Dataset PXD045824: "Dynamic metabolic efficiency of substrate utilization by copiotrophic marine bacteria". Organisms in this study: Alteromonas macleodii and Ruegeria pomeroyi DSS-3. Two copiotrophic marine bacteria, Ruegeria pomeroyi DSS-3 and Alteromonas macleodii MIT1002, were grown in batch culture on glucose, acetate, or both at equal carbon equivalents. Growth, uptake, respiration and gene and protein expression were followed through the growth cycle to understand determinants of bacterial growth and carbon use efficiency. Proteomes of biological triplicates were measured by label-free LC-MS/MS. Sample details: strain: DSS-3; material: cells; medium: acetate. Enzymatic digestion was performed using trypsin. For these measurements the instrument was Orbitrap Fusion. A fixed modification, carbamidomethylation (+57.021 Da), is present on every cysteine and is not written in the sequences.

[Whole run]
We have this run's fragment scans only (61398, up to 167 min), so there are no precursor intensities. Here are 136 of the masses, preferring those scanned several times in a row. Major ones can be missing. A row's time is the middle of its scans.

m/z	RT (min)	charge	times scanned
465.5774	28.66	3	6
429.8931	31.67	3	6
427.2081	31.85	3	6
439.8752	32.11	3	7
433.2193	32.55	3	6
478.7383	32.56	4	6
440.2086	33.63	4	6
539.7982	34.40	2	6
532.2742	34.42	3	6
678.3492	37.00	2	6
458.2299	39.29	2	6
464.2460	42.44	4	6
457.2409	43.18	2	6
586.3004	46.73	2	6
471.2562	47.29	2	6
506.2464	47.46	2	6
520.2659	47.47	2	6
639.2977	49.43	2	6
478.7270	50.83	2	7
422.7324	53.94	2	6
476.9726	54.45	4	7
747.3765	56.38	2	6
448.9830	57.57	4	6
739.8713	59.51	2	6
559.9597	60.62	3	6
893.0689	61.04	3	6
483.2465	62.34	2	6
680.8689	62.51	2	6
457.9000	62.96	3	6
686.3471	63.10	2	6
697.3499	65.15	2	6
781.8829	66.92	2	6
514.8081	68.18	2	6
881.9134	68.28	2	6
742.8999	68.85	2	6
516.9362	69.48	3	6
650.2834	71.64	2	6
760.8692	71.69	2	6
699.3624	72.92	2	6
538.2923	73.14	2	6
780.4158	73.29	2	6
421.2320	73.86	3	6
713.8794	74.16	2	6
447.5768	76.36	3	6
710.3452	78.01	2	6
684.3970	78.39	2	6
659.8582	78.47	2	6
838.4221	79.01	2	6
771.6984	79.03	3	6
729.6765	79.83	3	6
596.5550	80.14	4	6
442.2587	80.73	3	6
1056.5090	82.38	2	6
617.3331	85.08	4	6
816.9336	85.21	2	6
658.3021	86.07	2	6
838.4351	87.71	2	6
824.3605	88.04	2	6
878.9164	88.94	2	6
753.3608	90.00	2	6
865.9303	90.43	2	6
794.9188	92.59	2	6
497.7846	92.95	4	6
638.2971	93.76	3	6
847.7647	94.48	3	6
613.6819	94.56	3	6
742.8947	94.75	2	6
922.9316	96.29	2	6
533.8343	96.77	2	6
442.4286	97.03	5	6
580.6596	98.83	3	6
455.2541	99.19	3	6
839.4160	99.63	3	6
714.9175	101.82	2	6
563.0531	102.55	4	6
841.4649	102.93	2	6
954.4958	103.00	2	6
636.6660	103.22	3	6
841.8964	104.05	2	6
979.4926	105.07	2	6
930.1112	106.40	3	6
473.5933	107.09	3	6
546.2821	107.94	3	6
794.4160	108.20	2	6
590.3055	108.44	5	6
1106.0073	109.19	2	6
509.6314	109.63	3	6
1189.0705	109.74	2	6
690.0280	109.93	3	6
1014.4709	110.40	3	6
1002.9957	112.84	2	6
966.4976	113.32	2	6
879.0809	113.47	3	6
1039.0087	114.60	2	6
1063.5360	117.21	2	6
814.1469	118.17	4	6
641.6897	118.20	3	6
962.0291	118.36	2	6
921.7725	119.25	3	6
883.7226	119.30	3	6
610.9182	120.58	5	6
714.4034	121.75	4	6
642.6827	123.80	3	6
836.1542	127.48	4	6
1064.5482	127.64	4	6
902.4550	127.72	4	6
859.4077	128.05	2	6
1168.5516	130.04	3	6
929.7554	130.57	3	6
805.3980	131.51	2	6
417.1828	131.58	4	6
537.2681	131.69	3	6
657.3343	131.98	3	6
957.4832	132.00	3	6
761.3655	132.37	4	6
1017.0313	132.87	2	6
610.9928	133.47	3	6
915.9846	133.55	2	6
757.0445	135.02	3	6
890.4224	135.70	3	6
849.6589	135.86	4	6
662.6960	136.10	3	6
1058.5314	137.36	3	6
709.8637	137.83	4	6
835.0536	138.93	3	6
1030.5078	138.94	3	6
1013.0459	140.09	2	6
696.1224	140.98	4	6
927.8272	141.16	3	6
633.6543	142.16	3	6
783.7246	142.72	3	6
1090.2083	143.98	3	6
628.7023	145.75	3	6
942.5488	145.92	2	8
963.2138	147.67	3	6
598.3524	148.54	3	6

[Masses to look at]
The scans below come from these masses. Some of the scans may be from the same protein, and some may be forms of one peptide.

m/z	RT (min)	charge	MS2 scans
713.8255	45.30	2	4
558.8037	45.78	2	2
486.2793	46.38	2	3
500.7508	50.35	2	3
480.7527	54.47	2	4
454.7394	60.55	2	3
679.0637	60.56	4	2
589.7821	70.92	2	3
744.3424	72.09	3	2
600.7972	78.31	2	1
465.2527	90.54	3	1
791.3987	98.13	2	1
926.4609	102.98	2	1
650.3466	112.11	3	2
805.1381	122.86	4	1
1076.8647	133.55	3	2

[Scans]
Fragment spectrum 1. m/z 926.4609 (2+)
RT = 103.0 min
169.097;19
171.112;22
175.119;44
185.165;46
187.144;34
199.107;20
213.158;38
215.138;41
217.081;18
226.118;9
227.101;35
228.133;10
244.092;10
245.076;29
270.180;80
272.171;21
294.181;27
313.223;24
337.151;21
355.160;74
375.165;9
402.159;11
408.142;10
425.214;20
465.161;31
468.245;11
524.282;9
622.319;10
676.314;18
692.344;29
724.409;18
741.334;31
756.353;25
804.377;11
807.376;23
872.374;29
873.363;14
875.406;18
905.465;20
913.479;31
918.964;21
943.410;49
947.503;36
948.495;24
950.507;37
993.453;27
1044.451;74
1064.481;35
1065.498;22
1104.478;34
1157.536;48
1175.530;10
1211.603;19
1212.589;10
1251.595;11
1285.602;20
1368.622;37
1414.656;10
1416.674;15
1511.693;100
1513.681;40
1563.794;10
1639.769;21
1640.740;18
Fragment matches: 175.119: y1, 741.334: y6, 872.374: y7, 943.410: y8, 1044.451: y9, 1157.536: y10, 1285.602: y11, 1414.656: y12, 1511.693: y13, 756.353: y13²⁺, 1639.769: y15, 213.158: b2, 270.180: b3, 185.165: a2, 226.118: int GAP, 228.133: int VGA, 337.151: int PEQ-H2O, 355.160: int PEQ, 468.245: int PEQL
Proposed peptides:
* LVGAPEQLTAMSAMYNR - confident
Source protein: Aromatic 1,2-dioxygenase, alpha subunit (SPO1451, Q5LTG3)

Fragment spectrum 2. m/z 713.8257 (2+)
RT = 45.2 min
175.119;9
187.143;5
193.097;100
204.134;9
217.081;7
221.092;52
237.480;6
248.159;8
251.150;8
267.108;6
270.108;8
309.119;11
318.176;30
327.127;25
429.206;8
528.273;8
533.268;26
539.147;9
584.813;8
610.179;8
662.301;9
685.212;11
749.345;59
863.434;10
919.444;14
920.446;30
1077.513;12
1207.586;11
Fragment matches: 204.134: y2, 318.176: y3, 533.268: y5, 662.301: y6, 749.345: y7, 919.444: y9, 1077.513: y11, 221.092: b2, 429.206: y4-NH3, 193.097: a2, 217.081: int SE
Proposed peptides:
* GYEGTGLSESQNGK - confident
Source protein: Aromatic 1,2-dioxygenase, alpha subunit (SPO1451, Q5LTG3)

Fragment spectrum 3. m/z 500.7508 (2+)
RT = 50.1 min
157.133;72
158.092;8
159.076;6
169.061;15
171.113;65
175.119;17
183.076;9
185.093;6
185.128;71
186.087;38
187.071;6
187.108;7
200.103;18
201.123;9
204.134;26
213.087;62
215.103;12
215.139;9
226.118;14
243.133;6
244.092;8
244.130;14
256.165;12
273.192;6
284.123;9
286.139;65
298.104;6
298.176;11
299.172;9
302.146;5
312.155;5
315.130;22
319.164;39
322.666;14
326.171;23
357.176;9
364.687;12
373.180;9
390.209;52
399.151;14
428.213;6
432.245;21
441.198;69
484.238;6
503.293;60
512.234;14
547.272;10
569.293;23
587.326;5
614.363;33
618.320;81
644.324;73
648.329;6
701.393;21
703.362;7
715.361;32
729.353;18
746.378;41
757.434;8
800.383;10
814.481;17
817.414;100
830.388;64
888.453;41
Fragment matches: 204.134: y2, 319.164: y3, 432.245: y4, 547.272: y5, 644.324: y6, 322.666: y6²⁺, 715.361: y7, 830.388: y8, 171.113: b2, 286.139: b3, 357.176: b4, 187.108: y2-NH3, 284.123: int DAP, 326.171: int PDI, 399.151: int DAPD, 441.198: int PDID, 569.293: int PDIDK
Proposed peptides:
* AVDAPDIDKG - confident
Source protein: Enoyl-[acyl-carrier-protein] reductase [NADH] (fabI-2, Q5LRI6)
Likely also present: LAAQDIAGSR (2+, m/z 501.27): 175.119: y1, 185.128: b2, 256.165: b3, 390.209: y4, 503.293: y5, 618.320: y6, 746.378: y7, 817.414: y8, 888.453: y9

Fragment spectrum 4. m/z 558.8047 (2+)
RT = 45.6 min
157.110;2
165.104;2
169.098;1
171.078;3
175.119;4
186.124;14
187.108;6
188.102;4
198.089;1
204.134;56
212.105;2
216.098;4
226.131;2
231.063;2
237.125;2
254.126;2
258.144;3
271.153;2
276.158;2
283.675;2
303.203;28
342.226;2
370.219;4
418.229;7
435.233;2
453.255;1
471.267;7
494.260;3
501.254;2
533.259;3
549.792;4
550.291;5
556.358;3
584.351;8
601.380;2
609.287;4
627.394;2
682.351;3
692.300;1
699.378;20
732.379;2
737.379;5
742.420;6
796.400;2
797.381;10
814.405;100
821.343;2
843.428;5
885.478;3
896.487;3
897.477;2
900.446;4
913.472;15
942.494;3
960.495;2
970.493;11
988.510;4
Fragment matches: 204.134: y2, 303.203: y3, 418.229: y4, 533.259: y5, 960.495: y9, 271.153: b2, 370.219: b3, 471.267: b4, 584.351: b5, 699.378: b6, 814.405: b7, 913.472: b8, 970.493: b9, 186.124: y2-H2O, 187.108: y2-NH3, 942.494: y9-H2O, 254.126: b2-NH3, 453.255: b4-H2O, 283.675: b5-H2O²⁺, 682.351: b6-NH3, 796.400: b7-H2O, 797.381: b7-NH3, 342.226: a3, 556.358: a5, 885.478: a8, 550.291: precursor-NH3²⁺, 231.063: int DD
Proposed peptides:
* RNVTIDDVGK - confident
Source protein: Enoyl-[acyl-carrier-protein] reductase [NADH] (fabI-2, Q5LRI6)

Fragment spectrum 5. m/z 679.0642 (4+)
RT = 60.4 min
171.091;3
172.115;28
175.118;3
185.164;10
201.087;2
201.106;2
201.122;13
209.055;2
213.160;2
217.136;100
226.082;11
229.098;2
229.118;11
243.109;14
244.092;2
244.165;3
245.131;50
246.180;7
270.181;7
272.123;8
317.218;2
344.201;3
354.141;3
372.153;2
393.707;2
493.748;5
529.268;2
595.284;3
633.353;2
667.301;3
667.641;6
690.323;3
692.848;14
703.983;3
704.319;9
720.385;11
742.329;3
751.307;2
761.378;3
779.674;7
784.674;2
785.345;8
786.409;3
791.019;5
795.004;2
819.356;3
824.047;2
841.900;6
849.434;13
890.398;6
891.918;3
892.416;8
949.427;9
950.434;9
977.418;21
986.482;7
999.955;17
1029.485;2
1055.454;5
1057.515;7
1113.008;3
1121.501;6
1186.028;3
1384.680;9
Fragment matches: 246.180: y2, 317.218: y3, 633.353: y7, 720.385: y8, 849.434: y9, 986.482: y10, 493.748: y10²⁺, 1057.515: y11, 529.268: y11²⁺, 1384.680: y14, 692.848: y14²⁺, 761.378: y15²⁺, 891.918: y17²⁺, 949.427: y18²⁺, 999.955: y19²⁺, 245.131: b2, 344.201: b3, 201.122: y4-NH3²⁺, 1055.454: y20-NH3²⁺, 217.136: a2, 185.164: int LV-CO, 201.106: int PM-CO, 213.160: int LV, 226.082: int EN-H2O, 229.098: int PM, 229.118: int VE, 243.109: int NQ, 244.092: int EN, 354.141: int HES, 372.153: int ENQ
Proposed peptides:
* MLVENQTDTCHPMVAHESSAGTAVK - confident
Source protein: Aromatic 1,2-dioxygenase, alpha subunit (SPO1451, Q5LTG3)

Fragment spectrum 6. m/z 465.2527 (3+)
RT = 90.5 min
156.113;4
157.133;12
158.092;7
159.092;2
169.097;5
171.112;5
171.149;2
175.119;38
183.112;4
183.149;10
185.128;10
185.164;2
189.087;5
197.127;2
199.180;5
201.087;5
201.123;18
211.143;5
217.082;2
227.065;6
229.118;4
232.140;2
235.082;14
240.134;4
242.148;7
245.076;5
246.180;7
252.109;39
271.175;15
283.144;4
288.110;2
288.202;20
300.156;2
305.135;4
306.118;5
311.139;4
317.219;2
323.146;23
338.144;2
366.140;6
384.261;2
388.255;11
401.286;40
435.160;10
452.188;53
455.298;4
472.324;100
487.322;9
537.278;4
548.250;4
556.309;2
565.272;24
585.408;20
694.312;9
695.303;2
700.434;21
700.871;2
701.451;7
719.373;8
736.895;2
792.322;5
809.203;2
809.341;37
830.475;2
Fragment matches: 175.119: y1, 288.202: y2, 401.286: y3, 472.324: y4, 585.408: y5, 700.434: y6, 252.109: b2, 323.146: b3, 452.188: b4, 565.272: b5, 694.312: b6, 809.341: b7, 158.092: y1-NH3, 271.175: y2-NH3, 384.261: y3-NH3, 455.298: y4-NH3, 235.082: b2-NH3, 305.135: b3-H2O, 306.118: b3-NH3, 435.160: b4-NH3, 548.250: b5-NH3, 792.322: b7-NH3, 537.278: a5, 157.133: int IA-CO, 185.128: int IA, 201.087: int AE, 201.123: int DI-CO, 217.082: int ED-CO, 227.065: int ED-H2O, 229.118: int DI, 245.076: int ED, 300.156: int DIA, 338.144: int HAE
Proposed peptides:
* NHAEIEDIALLR - confident
Source protein: Cyclic nucleotide-binding protein (SPOA0323, Q5LKQ8)

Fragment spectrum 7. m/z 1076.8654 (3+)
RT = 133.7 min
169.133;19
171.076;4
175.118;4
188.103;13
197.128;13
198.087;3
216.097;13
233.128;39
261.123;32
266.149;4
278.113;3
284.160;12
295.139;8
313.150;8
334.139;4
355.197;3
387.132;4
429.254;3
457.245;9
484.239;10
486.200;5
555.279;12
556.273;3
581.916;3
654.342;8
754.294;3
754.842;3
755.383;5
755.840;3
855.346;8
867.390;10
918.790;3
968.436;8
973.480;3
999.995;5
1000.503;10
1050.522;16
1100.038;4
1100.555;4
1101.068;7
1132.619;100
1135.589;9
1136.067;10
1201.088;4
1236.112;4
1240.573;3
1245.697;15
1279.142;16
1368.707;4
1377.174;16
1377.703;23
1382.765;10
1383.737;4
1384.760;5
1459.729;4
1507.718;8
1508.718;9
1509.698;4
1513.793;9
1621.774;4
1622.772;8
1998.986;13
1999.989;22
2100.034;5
Fragment matches: 175.118: y1, 1132.619: y10, 1245.697: y11, 1382.765: y12, 1513.793: y13, 1998.986: y17, 999.995: y17²⁺, 2100.034: y18, 1050.522: y18²⁺, 1279.142: y23²⁺, 1377.174: y25²⁺, 216.097: b2, 313.150: b3, 198.087: b2-H2O, 295.139: b3-H2O, 188.103: a2, 169.133: int PV-CO, 197.128: int PV, 233.128: int PY-CO, 261.123: int PY, 266.149: int PVS-H2O, 284.160: int PVS, 355.197: int PVSA, 387.132: int PCE, 457.245: int PYPV, 484.239: int PVSAE, 486.200: int PCEV, 555.279: int PVSAEA, 754.294: int PCEVMH, 1000.503: y17²⁺ 13C, 1999.989: y17 13C
Proposed peptides:
* NTPYPVSAEAVTPCEVMHIPSPVFVSLMR - probable
Source protein: Cyclic nucleotide-binding protein (SPOA0323, Q5LKQ8)

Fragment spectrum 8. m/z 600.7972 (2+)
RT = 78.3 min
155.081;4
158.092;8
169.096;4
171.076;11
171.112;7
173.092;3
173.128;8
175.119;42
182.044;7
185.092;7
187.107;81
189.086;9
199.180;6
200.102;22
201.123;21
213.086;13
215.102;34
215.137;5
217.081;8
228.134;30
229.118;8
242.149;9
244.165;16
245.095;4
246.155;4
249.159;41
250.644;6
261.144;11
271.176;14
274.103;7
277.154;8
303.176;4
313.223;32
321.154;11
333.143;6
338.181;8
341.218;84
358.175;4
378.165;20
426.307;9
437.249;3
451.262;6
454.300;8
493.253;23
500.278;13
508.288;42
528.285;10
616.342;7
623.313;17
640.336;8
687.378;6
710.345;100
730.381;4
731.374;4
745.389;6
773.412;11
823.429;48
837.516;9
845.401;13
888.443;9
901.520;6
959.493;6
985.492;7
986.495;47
Fragment matches: 175.119: y1, 338.181: y2, 437.249: y3, 508.288: y4, 623.313: y5, 710.345: y6, 823.429: y7, 986.495: y8, 215.102: b2, 378.165: b3, 158.092: y1-NH3, 321.154: y2-NH3, 845.401: b8-H2O, 187.107: a2, 171.112: int AV, 173.128: int IS-CO, 201.123: int IS, 249.159: int YI-CO, 274.103: int SDA, 277.154: int YI
Proposed peptides:
* DVYISDAVYR - confident
Source protein: Aromatic 1,2-dioxygenase, alpha subunit (SPO1451, Q5LTG3)

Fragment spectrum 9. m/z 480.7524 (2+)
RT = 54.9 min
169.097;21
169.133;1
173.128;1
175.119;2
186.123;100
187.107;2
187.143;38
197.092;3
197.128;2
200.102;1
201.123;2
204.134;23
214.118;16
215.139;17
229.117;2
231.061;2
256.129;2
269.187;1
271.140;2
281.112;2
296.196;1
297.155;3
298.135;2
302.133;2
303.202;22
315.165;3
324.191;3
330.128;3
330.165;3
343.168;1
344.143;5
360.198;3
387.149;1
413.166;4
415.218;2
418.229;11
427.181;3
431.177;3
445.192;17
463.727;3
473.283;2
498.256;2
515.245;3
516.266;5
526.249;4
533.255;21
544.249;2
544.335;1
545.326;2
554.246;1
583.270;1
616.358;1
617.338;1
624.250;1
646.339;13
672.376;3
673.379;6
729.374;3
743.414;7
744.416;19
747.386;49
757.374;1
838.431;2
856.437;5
Compared with scan 4, this peptide measures about 156.10 Da lighter. Recurring here: that scan's y2, y3, y4 and y5. Shifted by that mass: that scan's b3 to 214.118 (b2 here), b4 to 315.165 (b3 here), b8 to 757.374 (b7 here).
Fragment matches: 204.134: y2, 303.202: y3, 418.229: y4, 533.255: y5, 646.339: y6, 747.386: y7, 214.118: b2, 315.165: b3, 757.374: b7, 187.107: y2-NH3, 515.245: y5-H2O, 729.374: y7-H2O, 415.218: y8-NH3²⁺, 197.092: b2-NH3, 297.155: b3-H2O, 298.135: b3-NH3, 526.249: b5-NH3, 186.123: a2, 173.128: int VT-CO, 201.123: int VT, 229.117: int ID, 231.061: int DD, 330.128: int DDV, 330.165: int TID, 344.143: int IDD, 387.149: int DDVG, 445.192: int TIDD
Proposed peptides:
* NVTIDDVGK - confident
Source protein: Enoyl-[acyl-carrier-protein] reductase [NADH] (fabI-2, Q5LRI6)
Likely also present: TLAGAAIGGAR (2+, m/z 479.27): 175.119: y1, 215.139: b2, 360.198: y4, 473.283: y5, 672.376: y8, 743.414: y9

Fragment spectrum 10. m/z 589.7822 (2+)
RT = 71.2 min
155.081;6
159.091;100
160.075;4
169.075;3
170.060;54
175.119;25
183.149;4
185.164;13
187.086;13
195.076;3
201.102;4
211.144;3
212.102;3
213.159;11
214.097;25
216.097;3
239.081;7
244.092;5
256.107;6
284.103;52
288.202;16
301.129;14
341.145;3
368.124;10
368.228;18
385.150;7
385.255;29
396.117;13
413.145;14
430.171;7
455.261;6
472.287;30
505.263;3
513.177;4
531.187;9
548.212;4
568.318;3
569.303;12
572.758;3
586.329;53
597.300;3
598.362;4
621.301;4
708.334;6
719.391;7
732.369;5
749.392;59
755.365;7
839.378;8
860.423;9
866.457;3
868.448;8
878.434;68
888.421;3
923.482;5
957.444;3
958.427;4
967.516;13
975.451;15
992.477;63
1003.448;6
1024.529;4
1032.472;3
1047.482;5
Fragment matches: 175.119: y1, 288.202: y2, 385.255: y3, 472.287: y4, 586.329: y5, 749.392: y6, 878.434: y7, 992.477: y8, 301.129: b2, 430.171: b3, 368.228: y3-NH3, 455.261: y4-NH3, 568.318: y5-H2O, 569.303: y5-NH3, 732.369: y6-NH3, 860.423: y7-H2O, 975.451: y8-NH3, 284.103: b2-NH3, 413.145: b3-NH3, 183.149: int PL-CO, 211.144: int PL, 216.097: int NE-CO, 244.092: int NE, 159.091: imm. W
Proposed peptides:
* WNEYNSPLR - confident
Source protein: Enoyl-[acyl-carrier-protein] reductase [NADH] (fabI-2, Q5LRI6)
Likely also present: GPTGFTLSEAAK (2+, m/z 589.81): 155.081: b2, 505.263: y5, 719.391: y7, 866.457: y8, 923.482: y9, 1024.529: y10

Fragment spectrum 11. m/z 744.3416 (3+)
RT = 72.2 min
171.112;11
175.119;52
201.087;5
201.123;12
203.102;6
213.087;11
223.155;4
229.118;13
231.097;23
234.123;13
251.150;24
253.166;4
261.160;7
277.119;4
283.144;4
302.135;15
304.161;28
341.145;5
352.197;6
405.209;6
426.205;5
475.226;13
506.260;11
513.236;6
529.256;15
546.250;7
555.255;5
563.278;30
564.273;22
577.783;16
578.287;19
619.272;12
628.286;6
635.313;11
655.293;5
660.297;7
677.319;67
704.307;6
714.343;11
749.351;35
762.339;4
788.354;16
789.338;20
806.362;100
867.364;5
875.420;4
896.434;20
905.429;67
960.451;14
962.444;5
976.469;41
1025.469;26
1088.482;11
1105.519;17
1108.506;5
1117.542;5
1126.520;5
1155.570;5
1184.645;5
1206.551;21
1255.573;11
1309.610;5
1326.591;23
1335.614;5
Fragment matches: 175.119: y1, 304.161: y2, 405.209: y3, 506.260: y4, 563.278: y5, 677.319: y6, 806.362: y7, 905.429: y8, 976.469: y9, 1105.519: y10, 1206.551: y11, 1335.614: y12, 251.150: b2, 352.197: b3, 635.313: b6, 749.351: b7, 896.434: b8, 1025.469: b9, 513.236: b9²⁺, 1126.520: b10, 1255.573: b11, 628.286: b11²⁺, 1326.591: b12, 546.250: y5-NH3, 660.297: y6-NH3, 788.354: y7-H2O, 789.338: y7-NH3, 1088.482: y10-NH3, 1108.506: b10-H2O, 555.255: b10-NH3²⁺, 619.272: b11-H2O²⁺, 655.293: b12-NH3²⁺, 223.155: a2, 171.112: int AV, 201.087: int EA, 201.123: int VE-CO, 203.102: int TT, 213.087: int ET-H2O, 229.118: int VE, 231.097: int ET, 277.119: int FE, 302.135: int TEA, 341.145: int PEN
Proposed peptides:
* LHTGPENFETEAVENGTTER - confident
Source protein: Aromatic 1,2-dioxygenase, alpha subunit (SPO1451, Q5LTG3)

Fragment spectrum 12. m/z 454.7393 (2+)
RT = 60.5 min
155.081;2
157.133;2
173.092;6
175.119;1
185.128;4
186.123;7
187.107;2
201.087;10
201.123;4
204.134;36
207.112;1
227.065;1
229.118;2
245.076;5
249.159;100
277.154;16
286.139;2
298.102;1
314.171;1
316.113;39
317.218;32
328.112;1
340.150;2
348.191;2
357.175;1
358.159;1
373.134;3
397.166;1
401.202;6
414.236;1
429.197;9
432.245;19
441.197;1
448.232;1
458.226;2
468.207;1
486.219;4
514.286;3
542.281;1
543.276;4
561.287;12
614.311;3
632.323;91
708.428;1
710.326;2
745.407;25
Fragment matches: 204.134: y2, 317.218: y3, 432.245: y4, 561.287: y5, 632.323: y6, 745.407: y7, 277.154: b2, 348.191: b3, 186.123: y2-H2O, 187.107: y2-NH3, 414.236: y4-H2O, 543.276: y5-H2O, 614.311: y6-H2O, 249.159: a2, 157.133: int LA-CO, 173.092: int AE-CO, 185.128: int LA, 201.087: int AE, 201.123: int DL-CO, 227.065: int ED-H2O, 229.118: int DL, 245.076: int ED, 286.139: int DLG, 298.102: int AED-H2O, 314.171: int LAE, 316.113: int AED, 340.150: int EDL-H2O, 358.159: int EDL, 429.197: int LAED
Proposed peptides:
* YLAEDLGK - confident
Source protein: Enoyl-[acyl-carrier-protein] reductase [NADH] (fabI-2, Q5LRI6)

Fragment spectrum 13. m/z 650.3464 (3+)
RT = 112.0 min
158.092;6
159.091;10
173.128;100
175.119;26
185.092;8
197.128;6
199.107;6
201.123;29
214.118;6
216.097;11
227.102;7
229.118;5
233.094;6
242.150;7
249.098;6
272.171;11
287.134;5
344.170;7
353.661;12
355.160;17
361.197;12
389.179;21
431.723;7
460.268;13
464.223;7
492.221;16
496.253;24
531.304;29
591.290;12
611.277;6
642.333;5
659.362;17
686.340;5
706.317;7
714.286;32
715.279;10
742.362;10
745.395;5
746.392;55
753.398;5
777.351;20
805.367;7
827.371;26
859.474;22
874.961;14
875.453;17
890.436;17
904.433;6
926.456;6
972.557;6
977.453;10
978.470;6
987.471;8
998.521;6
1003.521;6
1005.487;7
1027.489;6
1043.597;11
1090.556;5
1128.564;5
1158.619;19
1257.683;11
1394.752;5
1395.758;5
Fragment matches: 175.119: y1, 361.197: y2, 460.268: y3, 531.304: y4, 659.362: y5, 746.392: y6, 859.474: y7, 972.557: y8, 1043.597: y9, 1158.619: y10, 1257.683: y11, 1394.752: y12, 874.961: y15²⁺, 201.123: b2, 977.453: b9, 1090.556: b10, 745.395: b14²⁺, 158.092: y1-NH3, 344.170: y2-NH3, 642.333: y5-NH3, 753.398: y13-NH3²⁺, 173.128: a2, 199.107: int PE-CO, 216.097: int SQ, 227.102: int PE, 287.134: int SQA, 355.160: int PEQ, 492.221: int PEQH, 591.290: int PEQHV, 706.317: int PEQHVD, 159.091: imm. W, 1395.758: y12 13C
Proposed peptides:
* SLPEQHVDALLSQAVWR - confident
Source protein: Cyclic nucleotide-binding protein (SPOA0323, Q5LKQ8)

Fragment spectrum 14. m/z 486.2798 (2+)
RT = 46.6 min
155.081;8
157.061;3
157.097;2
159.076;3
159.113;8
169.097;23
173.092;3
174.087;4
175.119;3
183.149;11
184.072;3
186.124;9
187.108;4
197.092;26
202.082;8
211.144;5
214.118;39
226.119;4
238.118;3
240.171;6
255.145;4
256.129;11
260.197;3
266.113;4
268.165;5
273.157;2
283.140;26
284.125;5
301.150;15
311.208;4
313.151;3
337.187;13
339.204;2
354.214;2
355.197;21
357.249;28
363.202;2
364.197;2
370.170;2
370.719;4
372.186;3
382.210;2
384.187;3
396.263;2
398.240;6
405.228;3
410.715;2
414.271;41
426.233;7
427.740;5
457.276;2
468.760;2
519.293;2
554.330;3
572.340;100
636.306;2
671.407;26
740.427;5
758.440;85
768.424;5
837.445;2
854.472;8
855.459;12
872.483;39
Fragment matches: 260.197: y2, 357.249: y3, 414.271: y4, 572.340: y6, 671.407: y7, 758.440: y8, 872.483: y9, 214.118: b2, 301.150: b3, 396.263: y4-H2O, 554.330: y6-H2O, 740.427: y8-H2O, 370.719: y8-H2O²⁺, 854.472: y9-H2O, 855.459: y9-NH3, 427.740: y9-H2O²⁺, 197.092: b2-NH3, 283.140: b3-H2O, 284.125: b3-NH3, 382.210: b4-H2O, 186.124: a2, 273.157: a3, 155.081: int GP, 159.076: int SA, 159.113: int SV-CO, 169.097: int SV-H2O, 174.087: int NS-CO, 183.149: int PI-CO, 184.072: int NS-H2O, 187.108: int SV, 202.082: int NS, 211.144: int PI, 226.119: int AGP, 268.165: int GPI, 313.151: int SAGP, 339.204: int AGPI
Proposed peptides:
* VNSVSAGPIK - confident
Source protein: Enoyl-[acyl-carrier-protein] reductase [NADH] (fabI-2, Q5LRI6)

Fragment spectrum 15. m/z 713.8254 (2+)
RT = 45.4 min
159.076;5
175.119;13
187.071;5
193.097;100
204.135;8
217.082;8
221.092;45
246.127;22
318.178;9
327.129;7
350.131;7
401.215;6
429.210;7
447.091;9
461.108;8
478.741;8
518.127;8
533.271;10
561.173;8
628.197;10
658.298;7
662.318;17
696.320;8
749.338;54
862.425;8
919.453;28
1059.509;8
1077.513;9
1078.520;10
The same precursor as scan 2 and at about the same time. Recurring here: scan 2's b2, y2, y3, y5, y7, y9 and y11.
Fragment matches: 204.135: y2, 318.178: y3, 533.271: y5, 662.318: y6, 749.338: y7, 862.425: y8, 919.453: y9, 1077.513: y11, 221.092: b2, 350.131: b3, 429.210: y4-NH3, 1059.509: y11-H2O, 193.097: a2, 159.076: int GT, 187.071: int EG, 217.082: int SE, 1078.520: y11 13C
Proposed peptides:
* GYEGTGLSESQNGK - confident
Source protein: Aromatic 1,2-dioxygenase, alpha subunit (SPO1451, Q5LTG3)

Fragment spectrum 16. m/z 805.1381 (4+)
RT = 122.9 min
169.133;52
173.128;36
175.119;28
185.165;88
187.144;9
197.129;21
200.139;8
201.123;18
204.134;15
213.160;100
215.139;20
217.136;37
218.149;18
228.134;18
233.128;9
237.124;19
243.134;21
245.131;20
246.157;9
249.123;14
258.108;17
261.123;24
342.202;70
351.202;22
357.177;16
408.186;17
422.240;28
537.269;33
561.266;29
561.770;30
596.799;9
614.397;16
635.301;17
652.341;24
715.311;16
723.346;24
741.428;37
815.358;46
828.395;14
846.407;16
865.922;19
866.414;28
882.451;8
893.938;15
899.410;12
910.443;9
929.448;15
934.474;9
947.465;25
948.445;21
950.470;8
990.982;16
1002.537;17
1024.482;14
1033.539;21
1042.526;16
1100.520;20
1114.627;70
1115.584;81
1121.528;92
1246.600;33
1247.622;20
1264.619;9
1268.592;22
Fragment matches: 218.149: y2, 1115.584: y10, 1246.600: y11, 865.922: y16²⁺, 245.131: b2, 846.407: b9, 947.465: b10, 200.139: y2-H2O, 201.123: y2-NH3, 715.311: b8-H2O, 828.395: b9-H2O, 929.448: b10-H2O, 1042.526: b11-H2O, 217.136: a2
Proposed peptides:
* LMSEGGSAITLTYYGAEQVMPHYNVMGVAK - possible
Source protein: Enoyl-[acyl-carrier-protein] reductase [NADH] (fabI-2, Q5LRI6), if the peptide is right

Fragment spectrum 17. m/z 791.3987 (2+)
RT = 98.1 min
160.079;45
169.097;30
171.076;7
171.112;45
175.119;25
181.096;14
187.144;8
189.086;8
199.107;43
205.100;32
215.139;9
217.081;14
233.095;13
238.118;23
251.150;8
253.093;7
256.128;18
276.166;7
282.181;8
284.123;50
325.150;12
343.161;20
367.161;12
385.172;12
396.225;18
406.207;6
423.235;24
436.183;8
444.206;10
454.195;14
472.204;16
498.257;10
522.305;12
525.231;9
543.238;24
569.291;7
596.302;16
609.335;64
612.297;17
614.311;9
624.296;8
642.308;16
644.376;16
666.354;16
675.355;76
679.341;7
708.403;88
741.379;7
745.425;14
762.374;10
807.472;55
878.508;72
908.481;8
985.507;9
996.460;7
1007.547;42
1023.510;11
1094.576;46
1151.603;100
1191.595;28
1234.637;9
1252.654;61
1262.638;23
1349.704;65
Fragment matches: 175.119: y1, 276.166: y2, 423.235: y3, 522.305: y4, 609.335: y5, 708.403: y6, 807.472: y7, 878.508: y8, 1007.547: y9, 1094.576: y10, 1151.603: y11, 1252.654: y12, 1349.704: y13, 675.355: y13²⁺, 233.095: b2, 406.207: y3-NH3, 1234.637: y12-H2O, 666.354: y13-H2O²⁺, 205.100: a2, 171.112: int AV, 181.096: int TP-H2O, 189.086: int SE-CO, 199.107: int TP, 217.081: int SE, 238.118: int PTG-H2O, 256.128: int PTG, 343.161: int PTGS, 472.204: int PTGSE, 543.238: int PTGSEA
Proposed peptides:
* MTPTGSEAVVSVFTR - confident
Source protein: Cyclic nucleotide-binding protein (SPOA0323, Q5LKQ8)

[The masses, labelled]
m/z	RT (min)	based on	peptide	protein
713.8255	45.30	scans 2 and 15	GYEGTGLSESQNGK	Aromatic 1,2-dioxygenase, alpha subunit (Q5LTG3)
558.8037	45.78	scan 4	RNVTIDDVGK	fabI-2
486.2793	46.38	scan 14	VNSVSAGPIK	fabI-2
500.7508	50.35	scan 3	AVDAPDIDKG	fabI-2
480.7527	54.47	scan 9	NVTIDDVGK	fabI-2
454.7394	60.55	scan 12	YLAEDLGK	fabI-2
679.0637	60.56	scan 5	MLVENQTDTCHPMVAHESSAGTAVK	Aromatic 1,2-dioxygenase, alpha subunit (Q5LTG3)
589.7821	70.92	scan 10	WNEYNSPLR	fabI-2
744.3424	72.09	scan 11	LHTGPENFETEAVENGTTER	Aromatic 1,2-dioxygenase, alpha subunit (Q5LTG3)
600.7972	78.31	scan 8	DVYISDAVYR	Aromatic 1,2-dioxygenase, alpha subunit (Q5LTG3)
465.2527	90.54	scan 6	NHAEIEDIALLR	Cyclic nucleotide-binding protein (Q5LKQ8)
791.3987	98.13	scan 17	MTPTGSEAVVSVFTR	Cyclic nucleotide-binding protein (Q5LKQ8)
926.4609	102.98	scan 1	LVGAPEQLTAMSAMYNR	Aromatic 1,2-dioxygenase, alpha subunit (Q5LTG3)
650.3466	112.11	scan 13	SLPEQHVDALLSQAVWR	Cyclic nucleotide-binding protein (Q5LKQ8)
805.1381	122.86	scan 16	LMSEGGSAITLTYYGAEQVMPHYNVMGVAK (uncertain)	fabI-2, if the peptide is right
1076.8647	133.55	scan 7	NTPYPVSAEAVTPCEVMHIPSPVFVSLMR	Cyclic nucleotide-binding protein (Q5LKQ8)

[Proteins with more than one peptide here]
- Scans 1, 2, 5, 8, 11 and 15: 5 peptides of Aromatic 1,2-dioxygenase, alpha subunit (SPO1451, Q5LTG3). These scans cover residues 18-27, 122-135, 201-225, 343-359 and 396-415 of its 441 residues.
- Scans 3, 4, 9, 10, 12 and 14: 6 peptides of Enoyl-[acyl-carrier-protein] reductase [NADH] (fabI-2, Q5LRI6). These scans cover residues 173-180, 185-194, 210-228 and 259-268 of its 268 residues. Scan 16 may belong here too.
- Scans 6, 7, 13 and 17: 4 peptides of Cyclic nucleotide-binding protein (SPOA0323, Q5LKQ8). These scans cover residues 18-34, 65-79, 91-119 and 209-220 of its 234 residues.